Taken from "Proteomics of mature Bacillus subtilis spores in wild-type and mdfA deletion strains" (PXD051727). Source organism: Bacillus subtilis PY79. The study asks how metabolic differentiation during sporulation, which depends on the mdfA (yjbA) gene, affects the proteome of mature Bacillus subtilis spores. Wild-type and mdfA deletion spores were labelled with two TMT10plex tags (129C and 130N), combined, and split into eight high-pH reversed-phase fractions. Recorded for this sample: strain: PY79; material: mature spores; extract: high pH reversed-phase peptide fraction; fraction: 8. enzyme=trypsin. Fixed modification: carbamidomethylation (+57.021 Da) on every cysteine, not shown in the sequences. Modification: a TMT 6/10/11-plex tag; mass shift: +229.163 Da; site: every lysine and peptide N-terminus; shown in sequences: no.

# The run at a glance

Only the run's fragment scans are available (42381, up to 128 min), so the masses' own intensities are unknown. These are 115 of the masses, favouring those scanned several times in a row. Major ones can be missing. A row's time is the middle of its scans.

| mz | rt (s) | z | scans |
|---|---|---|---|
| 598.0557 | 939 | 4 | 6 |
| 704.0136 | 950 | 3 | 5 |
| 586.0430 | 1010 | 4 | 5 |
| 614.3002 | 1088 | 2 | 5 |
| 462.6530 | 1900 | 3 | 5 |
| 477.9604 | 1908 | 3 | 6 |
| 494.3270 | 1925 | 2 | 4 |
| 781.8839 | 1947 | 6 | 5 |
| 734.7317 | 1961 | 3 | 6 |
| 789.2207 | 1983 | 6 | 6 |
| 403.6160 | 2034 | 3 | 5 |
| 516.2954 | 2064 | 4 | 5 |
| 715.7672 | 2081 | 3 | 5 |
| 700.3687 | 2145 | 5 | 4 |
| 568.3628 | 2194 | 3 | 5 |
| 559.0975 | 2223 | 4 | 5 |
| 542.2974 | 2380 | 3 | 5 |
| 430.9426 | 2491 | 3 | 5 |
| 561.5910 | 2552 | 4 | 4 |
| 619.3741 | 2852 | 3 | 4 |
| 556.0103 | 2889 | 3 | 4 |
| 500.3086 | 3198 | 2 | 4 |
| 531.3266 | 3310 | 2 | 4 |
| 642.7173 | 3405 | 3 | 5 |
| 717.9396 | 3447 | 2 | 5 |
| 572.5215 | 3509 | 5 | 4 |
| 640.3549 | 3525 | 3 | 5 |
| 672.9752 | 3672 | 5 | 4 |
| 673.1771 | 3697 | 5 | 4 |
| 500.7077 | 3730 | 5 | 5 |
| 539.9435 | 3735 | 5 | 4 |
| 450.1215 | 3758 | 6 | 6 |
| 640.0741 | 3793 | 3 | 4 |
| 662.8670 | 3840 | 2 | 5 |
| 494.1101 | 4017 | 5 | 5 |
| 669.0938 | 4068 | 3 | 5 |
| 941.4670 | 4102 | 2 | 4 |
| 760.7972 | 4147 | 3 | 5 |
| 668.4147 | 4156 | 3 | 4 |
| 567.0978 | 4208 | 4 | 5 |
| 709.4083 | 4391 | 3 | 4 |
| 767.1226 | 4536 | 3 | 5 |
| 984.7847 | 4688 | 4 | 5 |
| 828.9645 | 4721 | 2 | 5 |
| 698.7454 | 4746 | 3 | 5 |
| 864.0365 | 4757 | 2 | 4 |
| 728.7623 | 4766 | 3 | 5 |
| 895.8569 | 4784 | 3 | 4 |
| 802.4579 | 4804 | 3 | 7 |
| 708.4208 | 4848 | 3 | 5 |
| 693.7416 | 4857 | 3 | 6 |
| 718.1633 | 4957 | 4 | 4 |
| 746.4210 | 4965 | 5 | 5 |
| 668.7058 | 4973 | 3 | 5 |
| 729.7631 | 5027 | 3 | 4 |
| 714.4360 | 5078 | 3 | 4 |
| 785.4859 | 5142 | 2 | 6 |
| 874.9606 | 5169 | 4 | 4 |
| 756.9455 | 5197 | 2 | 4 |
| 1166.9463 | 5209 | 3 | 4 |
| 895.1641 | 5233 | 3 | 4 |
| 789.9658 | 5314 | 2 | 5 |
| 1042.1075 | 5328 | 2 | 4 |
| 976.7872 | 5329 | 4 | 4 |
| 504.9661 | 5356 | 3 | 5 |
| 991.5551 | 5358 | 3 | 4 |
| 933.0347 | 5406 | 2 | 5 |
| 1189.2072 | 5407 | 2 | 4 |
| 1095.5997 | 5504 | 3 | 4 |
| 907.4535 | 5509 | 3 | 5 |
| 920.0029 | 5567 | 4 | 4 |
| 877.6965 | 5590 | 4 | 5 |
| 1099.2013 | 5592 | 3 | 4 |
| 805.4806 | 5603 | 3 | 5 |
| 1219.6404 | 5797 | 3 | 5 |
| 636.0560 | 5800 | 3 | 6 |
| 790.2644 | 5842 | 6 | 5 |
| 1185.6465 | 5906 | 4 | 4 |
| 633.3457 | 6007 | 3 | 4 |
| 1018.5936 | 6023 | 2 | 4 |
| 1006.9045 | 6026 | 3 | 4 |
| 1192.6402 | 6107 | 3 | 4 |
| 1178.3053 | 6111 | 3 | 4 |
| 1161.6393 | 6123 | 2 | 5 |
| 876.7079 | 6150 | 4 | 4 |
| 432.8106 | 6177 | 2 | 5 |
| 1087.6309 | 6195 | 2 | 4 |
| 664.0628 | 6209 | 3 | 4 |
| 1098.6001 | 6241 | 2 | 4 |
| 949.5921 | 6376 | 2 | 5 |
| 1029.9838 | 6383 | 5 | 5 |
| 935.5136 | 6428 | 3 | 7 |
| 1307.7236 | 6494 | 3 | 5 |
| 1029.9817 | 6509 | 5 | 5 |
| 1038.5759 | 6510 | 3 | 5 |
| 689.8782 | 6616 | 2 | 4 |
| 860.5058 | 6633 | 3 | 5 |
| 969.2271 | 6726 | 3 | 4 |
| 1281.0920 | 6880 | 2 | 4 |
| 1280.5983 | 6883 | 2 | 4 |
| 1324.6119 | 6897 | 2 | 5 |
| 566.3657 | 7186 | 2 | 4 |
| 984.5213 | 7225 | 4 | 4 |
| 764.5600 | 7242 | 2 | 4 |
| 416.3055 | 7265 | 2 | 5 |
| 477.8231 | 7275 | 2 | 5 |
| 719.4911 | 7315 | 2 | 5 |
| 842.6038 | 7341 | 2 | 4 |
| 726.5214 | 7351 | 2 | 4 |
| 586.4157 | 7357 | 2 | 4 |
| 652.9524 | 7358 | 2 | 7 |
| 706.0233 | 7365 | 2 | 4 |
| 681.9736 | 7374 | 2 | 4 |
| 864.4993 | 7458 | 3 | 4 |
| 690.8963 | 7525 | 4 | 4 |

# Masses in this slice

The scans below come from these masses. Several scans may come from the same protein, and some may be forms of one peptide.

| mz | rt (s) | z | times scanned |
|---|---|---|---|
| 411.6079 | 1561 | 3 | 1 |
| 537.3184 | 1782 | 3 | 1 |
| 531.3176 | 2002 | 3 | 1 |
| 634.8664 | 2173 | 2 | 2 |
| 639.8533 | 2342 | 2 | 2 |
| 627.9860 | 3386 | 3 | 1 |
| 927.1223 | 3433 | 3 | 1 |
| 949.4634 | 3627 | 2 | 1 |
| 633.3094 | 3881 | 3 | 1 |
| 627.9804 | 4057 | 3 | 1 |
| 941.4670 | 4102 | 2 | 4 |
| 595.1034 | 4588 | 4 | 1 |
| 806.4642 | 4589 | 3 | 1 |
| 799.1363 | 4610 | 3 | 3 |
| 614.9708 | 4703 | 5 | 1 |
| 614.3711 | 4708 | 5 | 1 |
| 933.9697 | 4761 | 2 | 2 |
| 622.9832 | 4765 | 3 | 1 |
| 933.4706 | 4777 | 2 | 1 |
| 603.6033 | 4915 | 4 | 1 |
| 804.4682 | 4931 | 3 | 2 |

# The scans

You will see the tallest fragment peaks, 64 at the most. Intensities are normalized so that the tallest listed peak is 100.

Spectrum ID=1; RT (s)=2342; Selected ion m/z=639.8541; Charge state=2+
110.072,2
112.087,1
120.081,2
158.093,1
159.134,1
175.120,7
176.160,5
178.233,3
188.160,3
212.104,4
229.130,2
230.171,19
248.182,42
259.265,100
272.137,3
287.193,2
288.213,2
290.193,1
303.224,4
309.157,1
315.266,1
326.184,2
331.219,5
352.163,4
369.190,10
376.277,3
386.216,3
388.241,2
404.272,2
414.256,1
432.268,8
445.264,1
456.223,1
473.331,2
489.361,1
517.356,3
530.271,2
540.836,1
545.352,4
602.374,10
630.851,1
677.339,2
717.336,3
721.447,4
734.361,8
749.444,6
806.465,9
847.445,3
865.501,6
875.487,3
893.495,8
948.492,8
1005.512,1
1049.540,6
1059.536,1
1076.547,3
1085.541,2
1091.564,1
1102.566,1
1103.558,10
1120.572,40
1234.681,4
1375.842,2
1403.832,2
Call: TTIGFGSPNR [high]
Source protein: Transketolase (tkt, P45694)
Peak identities: 175.120 = y1 | 386.216 = y3 | 530.271 = y5 | 677.339 = y6 | 734.361 = y7 | 847.445 = y8 | 948.492 = y9 | 331.219 = b1 | 432.268 = b2 | 545.352 = b3 | 602.374 = b4 | 749.444 = b5 | 806.465 = b6 | 893.495 = b7 | 158.093 = y1-NH3 | 272.137 = y2-NH3 | 369.190 = y3-NH3 | 456.223 = y4-NH3 | 717.336 = y7-NH3 | 414.256 = b2-H2O | 875.487 = b7-H2O | 303.224 = a1 | 404.272 = a2 | 517.356 = a3 | 721.447 = a5 | 865.501 = a7 | 630.851 = parent-H2O^2+ | 112.087 = imm. R-NH3 | 120.081 = imm. F | 230.171 = whole tag

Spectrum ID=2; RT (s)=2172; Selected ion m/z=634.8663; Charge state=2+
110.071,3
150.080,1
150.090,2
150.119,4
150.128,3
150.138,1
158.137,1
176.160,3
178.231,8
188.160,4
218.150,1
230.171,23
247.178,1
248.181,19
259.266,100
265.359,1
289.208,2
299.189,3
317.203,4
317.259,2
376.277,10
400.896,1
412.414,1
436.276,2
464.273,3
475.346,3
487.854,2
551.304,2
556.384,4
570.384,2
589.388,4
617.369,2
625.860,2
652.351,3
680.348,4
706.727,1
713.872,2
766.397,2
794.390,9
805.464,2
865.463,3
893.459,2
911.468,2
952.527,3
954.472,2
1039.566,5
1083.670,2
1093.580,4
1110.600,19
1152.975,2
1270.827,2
Call: SFSENVK [high]
Source protein: Transketolase (tkt, P45694)
Peak identities: 376.277 = y1 | 475.346 = y2 | 589.388 = y3 | 805.464 = y5 | 952.527 = y6 | 317.203 = b1 | 464.273 = b2 | 551.304 = b3 | 680.348 = b4 | 794.390 = b5 | 893.459 = b6 | 289.208 = a1 | 436.276 = a2 | 652.351 = a4 | 766.397 = a5 | 865.463 = a6 | 625.860 = parent-H2O^2+ | 230.171 = whole tag

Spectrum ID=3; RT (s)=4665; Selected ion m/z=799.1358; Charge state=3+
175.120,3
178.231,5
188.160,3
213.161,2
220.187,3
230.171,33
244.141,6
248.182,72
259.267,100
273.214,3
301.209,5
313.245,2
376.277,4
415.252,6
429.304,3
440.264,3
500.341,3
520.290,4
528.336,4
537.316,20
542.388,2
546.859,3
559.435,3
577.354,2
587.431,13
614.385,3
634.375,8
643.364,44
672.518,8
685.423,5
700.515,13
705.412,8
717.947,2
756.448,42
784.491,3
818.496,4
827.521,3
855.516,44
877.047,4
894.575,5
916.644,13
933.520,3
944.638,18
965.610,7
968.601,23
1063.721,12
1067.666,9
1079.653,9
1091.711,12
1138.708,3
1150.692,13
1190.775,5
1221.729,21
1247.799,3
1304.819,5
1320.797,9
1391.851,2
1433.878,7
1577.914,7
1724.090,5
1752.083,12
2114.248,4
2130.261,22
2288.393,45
Call: KIPFFVGGSADLAGSNK [high]
Source protein: Transketolase (tkt, P45694)
Peak identities: 376.277 = y1 | 577.354 = y3 | 634.375 = y4 | 705.412 = y5 | 818.496 = y6 | 933.520 = y7 | 587.431 = b1 | 700.515 = b2 | 944.638 = b4 | 1091.711 = b5 | 1190.775 = b6 | 1247.799 = b7 | 1304.819 = b8 | 1391.851 = b9 | 1577.914 = b11 | 559.435 = a1 | 672.518 = a2 | 916.644 = a4 | 230.171 = whole tag

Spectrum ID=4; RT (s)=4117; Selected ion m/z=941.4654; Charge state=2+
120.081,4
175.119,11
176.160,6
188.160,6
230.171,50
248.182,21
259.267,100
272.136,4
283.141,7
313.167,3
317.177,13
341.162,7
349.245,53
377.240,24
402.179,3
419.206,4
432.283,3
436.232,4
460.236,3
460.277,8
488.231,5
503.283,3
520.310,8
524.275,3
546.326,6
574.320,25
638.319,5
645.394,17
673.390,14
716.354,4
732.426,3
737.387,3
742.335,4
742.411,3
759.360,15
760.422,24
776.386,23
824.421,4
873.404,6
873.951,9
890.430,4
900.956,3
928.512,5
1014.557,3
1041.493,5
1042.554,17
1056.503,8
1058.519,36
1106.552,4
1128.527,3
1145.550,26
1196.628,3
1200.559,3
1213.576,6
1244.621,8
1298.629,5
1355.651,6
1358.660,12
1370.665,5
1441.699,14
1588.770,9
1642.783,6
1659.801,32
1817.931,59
Call: FM(ox)NVSPANPGWFNR [high]
Source protein: Transketolase (tkt, P45694)
Peak identities: 175.119 = y1 | 436.232 = y3 | 776.386 = y6 | 890.430 = y7 | 1058.519 = y9 | 1145.550 = y10 | 1244.621 = y11 | 1358.660 = y12 | 377.240 = b1 | 524.275 = b2 | 638.319 = b3 | 737.387 = b4 | 824.421 = b5 | 1106.552 = b8 | 272.136 = y2-NH3 | 419.206 = y3-NH3 | 759.360 = y6-NH3 | 873.404 = y7-NH3 | 1041.493 = y9-NH3 | 1128.527 = y10-NH3 | 1441.699 = y13-CH4SO | 460.277 = b2-CH4SO | 574.320 = b3-CH4SO | 673.390 = b4-CH4SO | 760.422 = b5-CH4SO | 928.512 = b7-CH4SO | 1042.554 = b8-CH4SO | 1196.628 = b10-CH4SO | 349.245 = a1 | 283.141 = internal PAN | 341.162 = internal PGW | 488.231 = internal PGWF | 120.081 = imm. F | 230.171 = whole tag

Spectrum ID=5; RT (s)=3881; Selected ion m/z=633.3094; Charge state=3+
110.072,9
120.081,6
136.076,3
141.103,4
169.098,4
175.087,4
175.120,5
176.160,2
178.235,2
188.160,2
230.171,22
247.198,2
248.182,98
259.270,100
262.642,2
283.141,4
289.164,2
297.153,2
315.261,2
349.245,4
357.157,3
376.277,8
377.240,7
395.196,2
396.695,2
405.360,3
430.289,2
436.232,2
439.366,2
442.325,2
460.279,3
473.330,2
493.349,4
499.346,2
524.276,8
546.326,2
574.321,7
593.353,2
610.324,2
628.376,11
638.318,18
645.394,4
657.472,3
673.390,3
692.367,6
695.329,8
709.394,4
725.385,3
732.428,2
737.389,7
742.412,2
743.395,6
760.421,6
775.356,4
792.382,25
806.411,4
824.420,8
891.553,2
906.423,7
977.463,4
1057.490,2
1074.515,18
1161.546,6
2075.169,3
Call: FM(ox)NVSPANPGW(ox)FNR [low]; else FM(ox)NVSPANP(ox)GWFNR [very low]
These differ only in where the modification sits.
Source protein: Transketolase (tkt, P45694), if the peptide is right
Peak identities, assuming the first: 175.120 = y1 | 289.164 = y2 | 436.232 = y3 | 695.329 = y5 | 792.382 = y6 | 396.695 = y6^2+ | 906.423 = y7 | 977.463 = y8 | 1074.515 = y9 | 1161.546 = y10 | 377.240 = b1 | 524.276 = b2 | 638.318 = b3 | 737.389 = b4 | 824.420 = b5 | 775.356 = y6-NH3 | 1057.490 = y9-NH3 | 460.279 = b2-CH4SO | 574.321 = b3-CH4SO | 673.390 = b4-CH4SO | 760.421 = b5-CH4SO | 806.411 = b5-H2O | 349.245 = a1 | 610.324 = a3 | 709.394 = a4 | 283.141 = internal PAN | 357.157 = internal PGW(ox) | 120.081 = imm. F | 230.171 = whole tag

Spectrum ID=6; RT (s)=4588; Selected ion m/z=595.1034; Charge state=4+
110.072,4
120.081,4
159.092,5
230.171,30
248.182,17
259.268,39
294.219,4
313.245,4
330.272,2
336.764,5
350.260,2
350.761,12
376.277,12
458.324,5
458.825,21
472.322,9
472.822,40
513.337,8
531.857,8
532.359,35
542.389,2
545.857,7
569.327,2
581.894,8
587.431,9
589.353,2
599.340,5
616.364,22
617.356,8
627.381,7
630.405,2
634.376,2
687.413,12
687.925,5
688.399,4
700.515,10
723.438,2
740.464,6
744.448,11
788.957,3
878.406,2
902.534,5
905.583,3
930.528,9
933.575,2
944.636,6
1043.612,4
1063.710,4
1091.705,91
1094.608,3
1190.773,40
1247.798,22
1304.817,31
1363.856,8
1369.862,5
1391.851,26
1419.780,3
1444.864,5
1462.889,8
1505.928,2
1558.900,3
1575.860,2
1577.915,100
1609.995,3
Relative to scan 3, this peptide measures about 18.00 Da lighter. Shared peaks include scan 3's b4, b5, b6, b7, b8, b9, b11 and y1. Shifted by that mass: scan 3's y4 to 616.364.
Call: KIPFFVGGSADLAGS(-h2o)NK [fairly high]
Source protein: Transketolase (tkt, P45694)
Peak identities: 376.277 = y1 | 616.364 = y4 | 587.431 = b1 | 294.219 = b1^2+ | 700.515 = b2 | 350.761 = b2^2+ | 944.636 = b4 | 472.822 = b4^2+ | 1091.705 = b5 | 1190.773 = b6 | 1247.798 = b7 | 1304.817 = b8 | 1391.851 = b9 | 1462.889 = b10 | 1577.915 = b11 | 599.340 = y4-NH3 | 723.438 = b10-NH3^2+ | 1063.710 = a5 | 1363.856 = a9 | 120.081 = imm. F | 230.171 = whole tag

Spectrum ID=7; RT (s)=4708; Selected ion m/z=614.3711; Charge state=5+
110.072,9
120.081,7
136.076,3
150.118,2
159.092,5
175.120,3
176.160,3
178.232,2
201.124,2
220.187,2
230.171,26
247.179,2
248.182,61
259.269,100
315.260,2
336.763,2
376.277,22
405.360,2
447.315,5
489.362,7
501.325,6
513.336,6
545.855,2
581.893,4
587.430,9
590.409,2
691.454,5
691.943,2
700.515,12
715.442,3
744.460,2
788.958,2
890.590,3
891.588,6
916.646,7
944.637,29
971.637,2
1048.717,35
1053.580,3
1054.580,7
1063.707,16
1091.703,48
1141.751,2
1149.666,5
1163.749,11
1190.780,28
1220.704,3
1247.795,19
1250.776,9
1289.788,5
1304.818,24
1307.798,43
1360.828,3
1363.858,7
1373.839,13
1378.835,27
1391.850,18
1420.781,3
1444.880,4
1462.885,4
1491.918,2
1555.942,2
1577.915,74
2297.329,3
Against scan 3, this peptide measures about 672.43 Da heavier. Shared peaks include scan 3's b4, b5, b6, b7, b8, b9, b11 and y1.
Call: KIPFFVGGSADLAGSNKTTIK [high]
Source protein: Transketolase (tkt, P45694)
Peak identities: 376.277 = y1 | 489.362 = y2 | 590.409 = y3 | 691.454 = y4 | 1048.717 = y5 | 587.430 = b1 | 700.515 = b2 | 944.637 = b4 | 1091.703 = b5 | 1190.780 = b6 | 1247.795 = b7 | 1304.818 = b8 | 1391.850 = b9 | 1462.885 = b10 | 1577.915 = b11 | 1289.788 = y8-NH3 | 1360.828 = y9-NH3 | 1373.839 = b9-H2O | 1444.880 = b10-H2O | 916.646 = a4 | 1063.707 = a5 | 1363.858 = a9 | 120.081 = imm. F | 230.171 = whole tag

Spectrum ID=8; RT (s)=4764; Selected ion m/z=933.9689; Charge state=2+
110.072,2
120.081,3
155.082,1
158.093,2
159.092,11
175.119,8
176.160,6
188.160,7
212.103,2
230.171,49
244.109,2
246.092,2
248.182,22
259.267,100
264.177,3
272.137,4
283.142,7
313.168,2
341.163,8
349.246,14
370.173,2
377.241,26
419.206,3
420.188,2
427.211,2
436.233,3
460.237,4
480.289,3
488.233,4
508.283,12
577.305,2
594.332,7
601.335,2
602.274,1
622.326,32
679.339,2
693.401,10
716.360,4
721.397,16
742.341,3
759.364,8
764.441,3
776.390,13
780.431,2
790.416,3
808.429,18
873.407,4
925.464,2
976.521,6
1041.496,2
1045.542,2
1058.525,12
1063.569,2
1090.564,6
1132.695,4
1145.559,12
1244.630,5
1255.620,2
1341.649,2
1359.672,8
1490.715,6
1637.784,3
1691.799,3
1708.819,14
Call: FMNVSPANPGWFNR at M+1 [high]
Source protein: Transketolase (tkt, P45694)
Peak identities: 175.119 = y1 | 436.233 = y3 | 679.339 = y5 | 776.390 = y6 | 1058.525 = y9 | 1145.559 = y10 | 377.241 = b1 | 508.283 = b2 | 622.326 = b3 | 721.397 = b4 | 808.429 = b5 | 976.521 = b7 | 1090.564 = b8 | 1244.630 = b10 | 158.093 = y1-NH3 | 272.137 = y2-NH3 | 419.206 = y3-NH3 | 759.364 = y6-NH3 | 873.407 = y7-NH3 | 1041.496 = y9-NH3 | 1341.649 = y12-NH3 | 790.416 = b5-H2O | 349.246 = a1 | 480.289 = a2 | 594.332 = a3 | 693.401 = a4 | 780.431 = a5 | 155.082 = internal PG | 212.103 = internal NP | 244.109 = internal GW | 246.092 = internal MN | 283.142 = internal PAN | 341.163 = internal PGW | 370.173 = internal SPAN | 488.233 = internal PGWF | 602.274 = internal PGWFN | 120.081 = imm. F | 159.092 = imm. W | 230.171 = whole tag

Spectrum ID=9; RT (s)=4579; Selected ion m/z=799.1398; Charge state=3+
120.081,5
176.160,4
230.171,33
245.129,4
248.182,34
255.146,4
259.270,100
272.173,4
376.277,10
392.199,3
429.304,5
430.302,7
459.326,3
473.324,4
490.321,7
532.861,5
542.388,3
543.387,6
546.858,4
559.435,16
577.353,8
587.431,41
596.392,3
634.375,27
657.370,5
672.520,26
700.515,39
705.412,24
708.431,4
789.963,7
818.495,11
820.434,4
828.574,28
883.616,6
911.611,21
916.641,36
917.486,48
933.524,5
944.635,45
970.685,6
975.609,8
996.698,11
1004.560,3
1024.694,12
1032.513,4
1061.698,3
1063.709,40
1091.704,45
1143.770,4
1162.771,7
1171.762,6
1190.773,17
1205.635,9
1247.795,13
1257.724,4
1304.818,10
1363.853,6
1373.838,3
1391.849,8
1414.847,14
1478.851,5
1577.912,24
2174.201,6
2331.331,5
The same precursor as scan 3. Shared peaks include scan 3's b9, b11, y1, y3, y4, y5, y6 and y7.
Call: KIPFFVGGSADLAGSNK [high]
Source protein: Transketolase (tkt, P45694)
Peak identities: 376.277 = y1 | 490.321 = y2 | 577.353 = y3 | 634.375 = y4 | 705.412 = y5 | 818.495 = y6 | 933.524 = y7 | 1004.560 = y8 | 1205.635 = y11 | 587.431 = b1 | 700.515 = b2 | 944.635 = b4 | 1091.704 = b5 | 1190.773 = b6 | 1247.795 = b7 | 1304.818 = b8 | 1391.849 = b9 | 1577.912 = b11 | 1373.838 = b9-H2O | 559.435 = a1 | 672.520 = a2 | 916.641 = a4 | 1063.709 = a5 | 1162.771 = a6 | 1363.853 = a9 | 245.129 = internal PF | 392.199 = internal PFF | 120.081 = imm. F | 230.171 = whole tag

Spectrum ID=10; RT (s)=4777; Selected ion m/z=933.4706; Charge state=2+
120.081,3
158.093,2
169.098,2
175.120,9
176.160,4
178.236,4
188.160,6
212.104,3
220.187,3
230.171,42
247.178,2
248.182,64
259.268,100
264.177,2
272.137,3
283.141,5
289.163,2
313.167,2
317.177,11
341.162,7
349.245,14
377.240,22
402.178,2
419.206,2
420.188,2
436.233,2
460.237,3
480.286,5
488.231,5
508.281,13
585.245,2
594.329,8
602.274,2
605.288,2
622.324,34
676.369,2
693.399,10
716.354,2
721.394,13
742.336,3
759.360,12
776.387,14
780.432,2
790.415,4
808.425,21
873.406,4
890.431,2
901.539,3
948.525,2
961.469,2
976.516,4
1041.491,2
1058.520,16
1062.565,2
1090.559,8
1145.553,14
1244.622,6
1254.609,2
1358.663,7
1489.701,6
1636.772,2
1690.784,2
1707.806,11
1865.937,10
Compared with scan 4, this peptide measures about 15.99 Da lighter. The peaks in common include that scan's b1, y1, y3, y6, y7, y9, y10 and y12. Shifted by that mass: scan 4's b2 to 508.281, b3 to 622.324, b4 to 721.394, b5 to 808.425, b8 to 1090.559.
Call: FMNVSPANPGWFNR [high]
Source protein: Transketolase (tkt, P45694)
Peak identities: 175.120 = y1 | 289.163 = y2 | 436.233 = y3 | 776.387 = y6 | 890.431 = y7 | 961.469 = y8 | 1058.520 = y9 | 1145.553 = y10 | 1358.663 = y12 | 1489.701 = y13 | 377.240 = b1 | 508.281 = b2 | 622.324 = b3 | 721.394 = b4 | 808.425 = b5 | 976.516 = b7 | 1090.559 = b8 | 158.093 = y1-NH3 | 272.137 = y2-NH3 | 419.206 = y3-NH3 | 759.360 = y6-NH3 | 873.406 = y7-NH3 | 1041.491 = y9-NH3 | 790.415 = b5-H2O | 349.245 = a1 | 480.286 = a2 | 594.329 = a3 | 693.399 = a4 | 780.432 = a5 | 948.525 = a7 | 1062.565 = a8 | 1865.937 = parent | 169.098 = internal PA | 212.104 = internal NP | 283.141 = internal PAN | 341.162 = internal PGW | 488.231 = internal PGWF | 602.274 = internal PGWFN | 120.081 = imm. F | 230.171 = whole tag

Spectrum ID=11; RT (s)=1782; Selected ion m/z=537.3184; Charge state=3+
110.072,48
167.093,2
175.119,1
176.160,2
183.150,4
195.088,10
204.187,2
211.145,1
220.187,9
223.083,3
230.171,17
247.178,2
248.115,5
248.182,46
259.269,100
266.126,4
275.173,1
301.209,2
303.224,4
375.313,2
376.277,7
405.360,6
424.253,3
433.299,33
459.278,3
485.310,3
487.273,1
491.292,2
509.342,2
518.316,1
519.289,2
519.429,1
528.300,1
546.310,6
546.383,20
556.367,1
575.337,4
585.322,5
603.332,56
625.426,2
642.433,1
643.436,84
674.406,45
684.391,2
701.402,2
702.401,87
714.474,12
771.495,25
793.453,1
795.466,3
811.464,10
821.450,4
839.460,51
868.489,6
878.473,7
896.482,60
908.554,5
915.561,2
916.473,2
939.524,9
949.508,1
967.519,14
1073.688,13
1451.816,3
Call: AGTSGVHGAPLGK [high]
Source protein: Transketolase (tkt, P45694)
Peak identities: 376.277 = y1 | 433.299 = y2 | 546.383 = y3 | 643.436 = y4 | 714.474 = y5 | 771.495 = y6 | 908.554 = y7 | 301.209 = b1 | 459.278 = b3 | 546.310 = b4 | 603.332 = b5 | 702.401 = b6 | 839.460 = b7 | 896.482 = b8 | 967.519 = b9 | 625.426 = y4-H2O | 528.300 = b4-H2O | 585.322 = b5-H2O | 684.391 = b6-H2O | 821.450 = b7-H2O | 878.473 = b8-H2O | 949.508 = b9-H2O | 518.316 = a4 | 575.337 = a5 | 674.406 = a6 | 811.464 = a7 | 868.489 = a8 | 939.524 = a9 | 167.093 = internal HG-CO | 183.150 = internal PL-CO | 195.088 = internal HG | 211.145 = internal PL | 266.126 = internal HGA | 110.072 = imm. H | 230.171 = whole tag

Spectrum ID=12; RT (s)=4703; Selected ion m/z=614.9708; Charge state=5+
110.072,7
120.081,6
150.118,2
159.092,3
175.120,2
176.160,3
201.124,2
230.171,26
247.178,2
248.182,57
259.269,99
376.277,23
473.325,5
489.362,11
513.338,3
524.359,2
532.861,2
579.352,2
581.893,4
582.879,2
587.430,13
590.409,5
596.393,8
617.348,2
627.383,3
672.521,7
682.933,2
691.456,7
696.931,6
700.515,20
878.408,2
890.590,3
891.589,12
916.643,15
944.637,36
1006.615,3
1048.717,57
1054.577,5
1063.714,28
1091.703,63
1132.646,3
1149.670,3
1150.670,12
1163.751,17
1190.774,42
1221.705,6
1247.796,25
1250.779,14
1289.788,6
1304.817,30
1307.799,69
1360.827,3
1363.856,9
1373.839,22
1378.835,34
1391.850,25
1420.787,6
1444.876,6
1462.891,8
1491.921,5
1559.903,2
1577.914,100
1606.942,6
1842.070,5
Call: KIPFFVGGSADLAGSN(deam)KTTIK at M+2 [fairly high]
Source protein: Transketolase (tkt, P45694)
Peak identities: 376.277 = y1 | 489.362 = y2 | 590.409 = y3 | 691.456 = y4 | 1048.717 = y5 | 1163.751 = y6 | 1250.779 = y7 | 1307.799 = y8 | 1378.835 = y9 | 1491.921 = y10 | 1606.942 = y11 | 587.430 = b1 | 700.515 = b2 | 944.637 = b4 | 1091.703 = b5 | 1190.774 = b6 | 1247.796 = b7 | 1304.817 = b8 | 1391.850 = b9 | 1462.891 = b10 | 1577.914 = b11 | 1289.788 = y8-H2O | 1360.827 = y9-H2O | 1373.839 = b9-H2O | 1444.876 = b10-H2O | 1559.903 = b11-H2O | 672.521 = a2 | 916.643 = a4 | 1063.714 = a5 | 1363.856 = a9 | 617.348 = internal GSN(deam)K | 120.081 = imm. F | 230.171 = whole tag

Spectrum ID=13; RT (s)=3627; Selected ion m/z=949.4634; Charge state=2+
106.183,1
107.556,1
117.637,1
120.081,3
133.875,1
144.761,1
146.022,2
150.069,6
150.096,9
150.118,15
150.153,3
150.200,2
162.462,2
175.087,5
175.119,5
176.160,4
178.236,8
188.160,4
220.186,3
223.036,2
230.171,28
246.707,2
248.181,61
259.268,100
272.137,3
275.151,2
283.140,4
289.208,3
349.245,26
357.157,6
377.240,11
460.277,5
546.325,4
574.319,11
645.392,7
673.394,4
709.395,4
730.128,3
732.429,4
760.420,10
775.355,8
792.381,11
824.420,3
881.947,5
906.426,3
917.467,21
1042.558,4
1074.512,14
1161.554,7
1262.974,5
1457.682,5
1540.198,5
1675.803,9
Call: FM(ox)NVSPANP(ox)GWFNR [very low]; else FM(ox)NVSPANPGW(ox)FNR [very low]
These differ only in where the modification sits.
Source protein: Transketolase (tkt, P45694), if the peptide is right
Peak identities, assuming the first: 175.119 = y1 | 792.381 = y6 | 906.426 = y7 | 1074.512 = y9 | 1161.554 = y10 | 377.240 = b1 | 824.420 = b5 | 272.137 = y2-NH3 | 775.355 = y6-NH3 | 460.277 = b2-CH4SO | 574.319 = b3-CH4SO | 760.420 = b5-CH4SO | 1042.558 = b8-CH4SO | 349.245 = a1 | 917.467 = parent-CH4SO^2+ | 120.081 = imm. F | 230.171 = whole tag

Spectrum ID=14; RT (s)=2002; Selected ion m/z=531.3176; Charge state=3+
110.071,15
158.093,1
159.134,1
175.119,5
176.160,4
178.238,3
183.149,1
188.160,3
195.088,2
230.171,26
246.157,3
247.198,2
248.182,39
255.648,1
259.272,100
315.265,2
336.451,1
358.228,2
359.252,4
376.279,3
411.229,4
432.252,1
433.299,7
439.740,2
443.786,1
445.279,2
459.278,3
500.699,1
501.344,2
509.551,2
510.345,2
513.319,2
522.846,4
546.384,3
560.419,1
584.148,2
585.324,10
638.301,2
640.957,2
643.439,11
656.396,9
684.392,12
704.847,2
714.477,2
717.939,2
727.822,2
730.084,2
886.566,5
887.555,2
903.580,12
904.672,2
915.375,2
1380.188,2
Compared with scan 11, this peptide measures about 18.00 Da lighter. The peaks in common include scan 11's b3, y1, y2, y3, y4 and y5. Shifted by that mass: scan 11's b5 to 585.324, b6 to 684.392.
Call: AGTS(-h2o)GVHGAPLGK [fairly high]
Source protein: Transketolase (tkt, P45694)
Peak identities: 376.279 = y1 | 433.299 = y2 | 546.384 = y3 | 643.439 = y4 | 714.477 = y5 | 358.228 = b2 | 459.278 = b3 | 585.324 = b5 | 684.392 = b6 | 411.229 = b7^2+ | 439.740 = b8^2+ | 359.252 = y1-NH3 | 656.396 = a6 | 110.071 = imm. H | 230.171 = whole tag

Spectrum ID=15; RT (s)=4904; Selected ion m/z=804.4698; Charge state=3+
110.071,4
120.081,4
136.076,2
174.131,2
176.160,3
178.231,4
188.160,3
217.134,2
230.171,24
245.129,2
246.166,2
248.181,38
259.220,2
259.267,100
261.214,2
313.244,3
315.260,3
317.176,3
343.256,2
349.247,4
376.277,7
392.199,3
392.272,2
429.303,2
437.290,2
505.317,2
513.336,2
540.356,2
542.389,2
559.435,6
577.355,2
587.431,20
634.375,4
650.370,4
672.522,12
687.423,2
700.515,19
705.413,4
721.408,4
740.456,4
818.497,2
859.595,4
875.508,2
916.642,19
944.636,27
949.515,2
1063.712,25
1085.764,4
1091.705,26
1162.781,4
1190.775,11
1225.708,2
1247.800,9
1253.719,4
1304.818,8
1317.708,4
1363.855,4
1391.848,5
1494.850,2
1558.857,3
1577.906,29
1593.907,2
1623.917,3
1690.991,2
Call: no reliable match

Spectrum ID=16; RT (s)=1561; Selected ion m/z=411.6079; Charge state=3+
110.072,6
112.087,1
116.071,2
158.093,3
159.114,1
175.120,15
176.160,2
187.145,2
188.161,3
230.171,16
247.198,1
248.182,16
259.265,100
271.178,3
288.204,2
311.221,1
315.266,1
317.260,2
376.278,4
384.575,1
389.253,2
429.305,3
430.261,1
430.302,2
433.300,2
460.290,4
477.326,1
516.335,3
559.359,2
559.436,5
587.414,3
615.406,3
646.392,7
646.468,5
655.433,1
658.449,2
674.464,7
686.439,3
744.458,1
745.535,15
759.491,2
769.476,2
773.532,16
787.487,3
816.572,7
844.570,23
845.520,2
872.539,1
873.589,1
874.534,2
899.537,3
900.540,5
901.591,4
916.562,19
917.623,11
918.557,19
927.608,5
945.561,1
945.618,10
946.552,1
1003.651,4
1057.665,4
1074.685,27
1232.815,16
Call: KSVATIR [high]
Source protein: Transketolase (tkt, P45694)
Peak identities: 175.120 = y1 | 288.204 = y2 | 389.253 = y3 | 460.290 = y4 | 559.359 = y5 | 646.392 = y6 | 674.464 = b2 | 773.532 = b3 | 844.570 = b4 | 945.618 = b5 | 158.093 = y1-NH3 | 271.178 = y2-NH3 | 927.608 = b5-H2O | 559.436 = a1 | 646.468 = a2 | 745.535 = a3 | 816.572 = a4 | 917.623 = a5 | 1232.815 = parent | 112.087 = imm. R-NH3 | 230.171 = whole tag

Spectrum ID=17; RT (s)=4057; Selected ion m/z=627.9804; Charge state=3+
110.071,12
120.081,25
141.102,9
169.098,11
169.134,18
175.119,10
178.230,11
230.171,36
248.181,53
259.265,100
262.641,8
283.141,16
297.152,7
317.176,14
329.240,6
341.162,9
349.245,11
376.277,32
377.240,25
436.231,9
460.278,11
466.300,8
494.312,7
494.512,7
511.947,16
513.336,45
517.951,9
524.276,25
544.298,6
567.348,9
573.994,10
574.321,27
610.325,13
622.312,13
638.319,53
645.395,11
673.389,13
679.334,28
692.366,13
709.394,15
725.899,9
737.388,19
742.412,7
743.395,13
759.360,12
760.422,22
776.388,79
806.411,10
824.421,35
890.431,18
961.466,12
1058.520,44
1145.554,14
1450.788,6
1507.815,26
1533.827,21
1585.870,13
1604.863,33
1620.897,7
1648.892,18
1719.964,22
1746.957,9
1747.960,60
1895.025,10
The same neutral mass as scan 4, at another charge. Recurring here: scan 4's b4, b5, y1, y3, y6, y7, y9 and y10.
Call: FM(ox)NVSPANPGWFNR [high]
Source protein: Transketolase (tkt, P45694)
Peak identities: 175.119 = y1 | 436.231 = y3 | 622.312 = y4 | 679.334 = y5 | 776.388 = y6 | 890.431 = y7 | 961.466 = y8 | 1058.520 = y9 | 1145.554 = y10 | 377.240 = b1 | 524.276 = b2 | 638.319 = b3 | 737.388 = b4 | 824.421 = b5 | 759.360 = y6-NH3 | 460.278 = b2-CH4SO | 574.321 = b3-CH4SO | 673.389 = b4-CH4SO | 760.422 = b5-CH4SO | 806.411 = b5-H2O | 349.245 = a1 | 610.325 = a3 | 709.394 = a4 | 283.141 = internal PAN | 341.162 = internal PGW | 120.081 = imm. F | 230.171 = whole tag

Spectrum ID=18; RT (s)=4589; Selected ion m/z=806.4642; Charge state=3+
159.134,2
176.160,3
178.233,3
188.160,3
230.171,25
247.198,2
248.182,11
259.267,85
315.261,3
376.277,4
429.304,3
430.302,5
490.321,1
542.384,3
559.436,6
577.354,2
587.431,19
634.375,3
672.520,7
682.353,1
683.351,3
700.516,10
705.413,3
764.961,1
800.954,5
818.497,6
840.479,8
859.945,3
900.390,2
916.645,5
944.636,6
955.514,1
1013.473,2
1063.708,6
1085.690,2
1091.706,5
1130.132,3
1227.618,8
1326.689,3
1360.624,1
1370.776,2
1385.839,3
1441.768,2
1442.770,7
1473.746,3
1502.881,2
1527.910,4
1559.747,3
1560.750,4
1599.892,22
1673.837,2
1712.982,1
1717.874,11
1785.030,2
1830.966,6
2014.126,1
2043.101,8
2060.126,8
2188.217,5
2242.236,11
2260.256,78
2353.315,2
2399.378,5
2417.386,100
Relative to scan 9, this peptide measures about 21.97 Da heavier. The peaks in common include that scan's b4, b5, y1, y2, y3, y4, y5 and y6. Moved by the same mass: that scan's b11 to 1599.892, y7 to 955.514, y11 to 1227.618.
Call: KIPFFVGGSADLAGSNK + a sodium ion in place of a proton (+21.982 Da) (site open) [fairly high]
Source protein: Transketolase (tkt, P45694)
Peak identities: 376.277 = y1 | 490.321 = y2 | 577.354 = y3 | 634.375 = y4 | 705.413 = y5 | 818.497 = y6 | 955.514 = y7 | 1227.618 = y11 | 1326.689 = y12 | 1473.746 = y13 | 1717.874 = y15 | 1830.966 = y16 | 587.431 = b1 | 700.516 = b2 | 944.636 = b4 | 1091.706 = b5 | 1599.892 = b11 | 1712.982 = b12 | 559.436 = a1 | 672.520 = a2 | 916.645 = a4 | 1063.708 = a5 | 2417.386 = parent | 230.171 = whole tag

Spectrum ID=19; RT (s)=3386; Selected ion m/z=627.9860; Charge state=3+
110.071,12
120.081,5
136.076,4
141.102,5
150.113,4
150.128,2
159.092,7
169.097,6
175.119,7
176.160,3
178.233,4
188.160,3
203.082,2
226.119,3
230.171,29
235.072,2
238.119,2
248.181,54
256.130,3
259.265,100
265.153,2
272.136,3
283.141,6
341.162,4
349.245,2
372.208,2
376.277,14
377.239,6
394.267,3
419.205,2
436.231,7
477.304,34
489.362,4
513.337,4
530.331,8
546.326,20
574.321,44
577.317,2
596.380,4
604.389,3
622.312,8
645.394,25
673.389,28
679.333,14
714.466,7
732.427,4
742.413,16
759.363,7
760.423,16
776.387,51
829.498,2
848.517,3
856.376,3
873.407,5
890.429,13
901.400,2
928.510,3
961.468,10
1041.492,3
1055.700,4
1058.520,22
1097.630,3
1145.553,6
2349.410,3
Same precursor as scan 17, but 11 min earlier. Recurring here: that scan's y3, y4, y5, y6, y7, y8, y9 and y10.
Call: FM(ox)NVSPANPGWFNR [fairly high]
Source protein: Transketolase (tkt, P45694)
Peak identities: 175.119 = y1 | 436.231 = y3 | 622.312 = y4 | 679.333 = y5 | 776.387 = y6 | 890.429 = y7 | 961.468 = y8 | 1058.520 = y9 | 1145.553 = y10 | 377.239 = b1 | 272.136 = y2-NH3 | 419.205 = y3-NH3 | 759.363 = y6-NH3 | 873.407 = y7-NH3 | 1041.492 = y9-NH3 | 574.321 = b3-CH4SO | 673.389 = b4-CH4SO | 760.423 = b5-CH4SO | 928.510 = b7-CH4SO | 349.245 = a1 | 238.119 = internal SPA-H2O | 256.130 = internal SPA | 283.141 = internal PAN | 341.162 = internal PGW | 120.081 = imm. F | 159.092 = imm. W | 230.171 = whole tag

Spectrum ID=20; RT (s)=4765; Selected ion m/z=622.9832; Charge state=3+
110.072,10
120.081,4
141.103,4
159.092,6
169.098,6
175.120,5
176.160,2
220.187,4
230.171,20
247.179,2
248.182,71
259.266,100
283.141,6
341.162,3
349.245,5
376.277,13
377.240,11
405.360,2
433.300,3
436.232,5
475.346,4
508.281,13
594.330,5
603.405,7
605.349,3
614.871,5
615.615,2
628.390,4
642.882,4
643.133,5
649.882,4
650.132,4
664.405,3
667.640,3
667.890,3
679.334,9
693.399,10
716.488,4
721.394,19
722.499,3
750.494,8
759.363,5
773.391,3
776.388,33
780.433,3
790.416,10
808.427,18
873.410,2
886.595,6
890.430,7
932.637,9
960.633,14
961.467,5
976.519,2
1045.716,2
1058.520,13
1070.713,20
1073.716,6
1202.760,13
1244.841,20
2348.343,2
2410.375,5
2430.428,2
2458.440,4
Call: FMNVSPANPGWFNR at M+1 [high]
Source protein: Transketolase (tkt, P45694)
Peak identities: 175.120 = y1 | 436.232 = y3 | 679.334 = y5 | 776.388 = y6 | 890.430 = y7 | 961.467 = y8 | 1058.520 = y9 | 377.240 = b1 | 508.281 = b2 | 721.394 = b4 | 808.427 = b5 | 976.519 = b7 | 759.363 = y6-NH3 | 873.410 = y7-NH3 | 790.416 = b5-H2O | 349.245 = a1 | 594.330 = a3 | 693.399 = a4 | 780.433 = a5 | 283.141 = internal PAN | 341.162 = internal PGW | 120.081 = imm. F | 159.092 = imm. W | 230.171 = whole tag

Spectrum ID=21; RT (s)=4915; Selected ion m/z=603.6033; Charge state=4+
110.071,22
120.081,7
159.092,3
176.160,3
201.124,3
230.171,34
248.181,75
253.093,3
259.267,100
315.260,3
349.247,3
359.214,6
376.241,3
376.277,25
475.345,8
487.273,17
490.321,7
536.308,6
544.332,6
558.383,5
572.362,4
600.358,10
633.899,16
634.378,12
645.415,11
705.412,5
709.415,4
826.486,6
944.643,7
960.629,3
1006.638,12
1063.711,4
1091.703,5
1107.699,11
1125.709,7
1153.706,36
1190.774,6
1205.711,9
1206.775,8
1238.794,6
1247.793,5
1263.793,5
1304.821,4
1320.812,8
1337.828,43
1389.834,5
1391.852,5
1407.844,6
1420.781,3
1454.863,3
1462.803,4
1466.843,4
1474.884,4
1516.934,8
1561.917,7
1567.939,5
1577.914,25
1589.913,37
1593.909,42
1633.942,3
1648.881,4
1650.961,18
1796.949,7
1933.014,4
Compared with scan 9, this peptide measures about 15.99 Da heavier. Shared peaks include scan 9's y1, y2, y4 and y5. Moved by the same mass: that scan's b4 to 960.629, b5 to 1107.699, b6 to 1206.775, b7 to 1263.793, b8 to 1320.812.
Call: KIP(ox)FFVGGSADLAGSNK [medium]
Source protein: Transketolase (tkt, P45694), if the peptide is right
Peak identities: 376.277 = y1 | 490.321 = y2 | 634.378 = y4 | 705.412 = y5 | 960.629 = b4 | 1107.699 = b5 | 1206.775 = b6 | 1263.793 = b7 | 1320.812 = b8 | 1407.844 = b9 | 1593.909 = b11 | 1389.834 = b9-H2O | 120.081 = imm. F | 230.171 = whole tag

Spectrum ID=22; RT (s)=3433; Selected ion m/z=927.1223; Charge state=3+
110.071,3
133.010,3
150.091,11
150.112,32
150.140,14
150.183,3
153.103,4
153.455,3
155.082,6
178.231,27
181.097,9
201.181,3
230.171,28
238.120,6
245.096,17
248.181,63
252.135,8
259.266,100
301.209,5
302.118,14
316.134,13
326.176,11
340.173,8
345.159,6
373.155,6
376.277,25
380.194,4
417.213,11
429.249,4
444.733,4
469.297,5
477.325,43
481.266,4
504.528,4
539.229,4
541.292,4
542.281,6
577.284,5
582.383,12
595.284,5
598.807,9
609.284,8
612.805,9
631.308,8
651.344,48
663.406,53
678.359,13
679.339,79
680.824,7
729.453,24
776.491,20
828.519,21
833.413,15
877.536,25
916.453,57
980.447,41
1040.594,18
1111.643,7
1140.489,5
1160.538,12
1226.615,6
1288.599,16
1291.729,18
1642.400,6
Call: ANSGHPGM(ox)PMGAAPM(ox)AYTLWTK [low]; else ANSGHPGMPM(ox)GAAPM(ox)AYTLWTK [very low]; else ANSGHPGM(ox)PM(ox)GAAPMAYTLWTK [very low]
These differ only in where the modification sits.
Source protein: Transketolase (tkt, P45694)
Peak identities, assuming the first: 376.277 = y1 | 477.325 = y2 | 663.406 = y3 | 776.491 = y4 | 877.536 = y5 | 1040.594 = y6 | 1111.643 = y7 | 678.359 = y9^2+ | 301.209 = b1 | 1291.729 = y9-CH4SO | 541.292 = b4-H2O | 542.281 = b4-NH3 | 679.339 = b5-NH3 | 340.173 = b5-NH3^2+ | 833.413 = b7-NH3 | 417.213 = b7-NH3^2+ | 980.447 = b8-NH3 | 302.118 = internal PGM(ox) | 316.134 = internal APM(ox) | 110.071 = imm. H | 230.171 = whole tag

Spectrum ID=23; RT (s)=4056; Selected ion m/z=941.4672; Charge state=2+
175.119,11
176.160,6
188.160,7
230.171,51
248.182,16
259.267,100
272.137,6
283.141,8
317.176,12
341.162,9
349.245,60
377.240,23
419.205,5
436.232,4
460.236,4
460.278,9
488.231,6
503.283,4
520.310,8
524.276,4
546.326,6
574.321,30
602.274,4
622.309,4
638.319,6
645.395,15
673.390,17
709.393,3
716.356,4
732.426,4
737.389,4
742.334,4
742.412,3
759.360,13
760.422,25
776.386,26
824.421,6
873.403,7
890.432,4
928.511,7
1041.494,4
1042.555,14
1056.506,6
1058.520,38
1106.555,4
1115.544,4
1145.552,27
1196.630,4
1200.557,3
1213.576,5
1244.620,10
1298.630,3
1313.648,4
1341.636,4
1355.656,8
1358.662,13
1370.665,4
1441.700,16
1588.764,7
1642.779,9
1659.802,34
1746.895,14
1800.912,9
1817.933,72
The same neutral mass as scan 17, in a different charge state and at about the same time. Shared peaks include that scan's b5, y1, y3, y4, y6, y7, y9 and y10.
Call: FM(ox)NVSPANPGWFNR [high]
Source protein: Transketolase (tkt, P45694)
Peak identities: 175.119 = y1 | 436.232 = y3 | 622.309 = y4 | 776.386 = y6 | 890.432 = y7 | 1058.520 = y9 | 1145.552 = y10 | 1244.620 = y11 | 1358.662 = y12 | 377.240 = b1 | 524.276 = b2 | 638.319 = b3 | 737.389 = b4 | 824.421 = b5 | 1106.555 = b8 | 272.137 = y2-NH3 | 419.205 = y3-NH3 | 759.360 = y6-NH3 | 873.403 = y7-NH3 | 1041.494 = y9-NH3 | 1341.636 = y12-NH3 | 1441.700 = y13-CH4SO | 460.278 = b2-CH4SO | 574.321 = b3-CH4SO | 673.390 = b4-CH4SO | 760.422 = b5-CH4SO | 928.511 = b7-CH4SO | 1042.555 = b8-CH4SO | 1196.630 = b10-CH4SO | 349.245 = a1 | 709.393 = a4 | 283.141 = internal PAN | 341.162 = internal PGW | 488.231 = internal PGWF | 602.274 = internal PGWFN | 230.171 = whole tag

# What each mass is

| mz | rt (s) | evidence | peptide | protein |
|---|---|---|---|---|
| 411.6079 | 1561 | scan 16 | KSVATIR | tkt |
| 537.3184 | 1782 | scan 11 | AGTSGVHGAPLGK | tkt |
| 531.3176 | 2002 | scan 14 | AGTS(-h2o)GVHGAPLGK | tkt |
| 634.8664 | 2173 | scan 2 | SFSENVK | tkt |
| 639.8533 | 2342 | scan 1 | TTIGFGSPNR | tkt |
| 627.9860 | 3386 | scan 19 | FM(ox)NVSPANPGWFNR | tkt |
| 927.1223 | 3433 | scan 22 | ANSGHPGM(ox)PMGAAPM(ox)AYTLWTK (site uncertain) | tkt |
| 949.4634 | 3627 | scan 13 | FM(ox)NVSPANP(ox)GWFNR (only a guess) | tkt, if the peptide is right |
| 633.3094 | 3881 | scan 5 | FM(ox)NVSPANPGW(ox)FNR (only a guess) | tkt, if the peptide is right |
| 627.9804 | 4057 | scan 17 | FM(ox)NVSPANPGWFNR | tkt |
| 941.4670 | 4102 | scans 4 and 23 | FM(ox)NVSPANPGWFNR | tkt |
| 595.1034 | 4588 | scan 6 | KIPFFVGGSADLAGS(-h2o)NK | tkt |
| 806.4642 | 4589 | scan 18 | KIPFFVGGSADLAGSNK + a sodium ion in place of a proton (+21.982 Da) (site open) | tkt |
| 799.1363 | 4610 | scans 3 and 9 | KIPFFVGGSADLAGSNK | tkt |
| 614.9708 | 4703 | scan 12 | KIPFFVGGSADLAGSN(deam)KTTIK at M+2 | tkt |
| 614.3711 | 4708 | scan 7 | KIPFFVGGSADLAGSNKTTIK | tkt |
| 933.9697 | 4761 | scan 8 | FMNVSPANPGWFNR at M+1 | tkt |
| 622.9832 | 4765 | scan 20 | FMNVSPANPGWFNR at M+1 | tkt |
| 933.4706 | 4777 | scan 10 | FMNVSPANPGWFNR | tkt |
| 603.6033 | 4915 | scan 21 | KIP(ox)FFVGGSADLAGSNK (uncertain) | tkt, if the peptide is right |
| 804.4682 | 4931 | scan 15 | no label | - |

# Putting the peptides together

- Scans 1, 2, 3, 4, 6, 7, 8, 9, 10, 11, 12, 14, 16, 17, 18, 19, 20, 22 and 23: 8 peptides of Transketolase (tkt, P45694). These scans cover residues 7-13, 23-58, 197-203, 246-268 and 370-390 of its 667 residues. Scans 5, 13 and 21 may belong here too.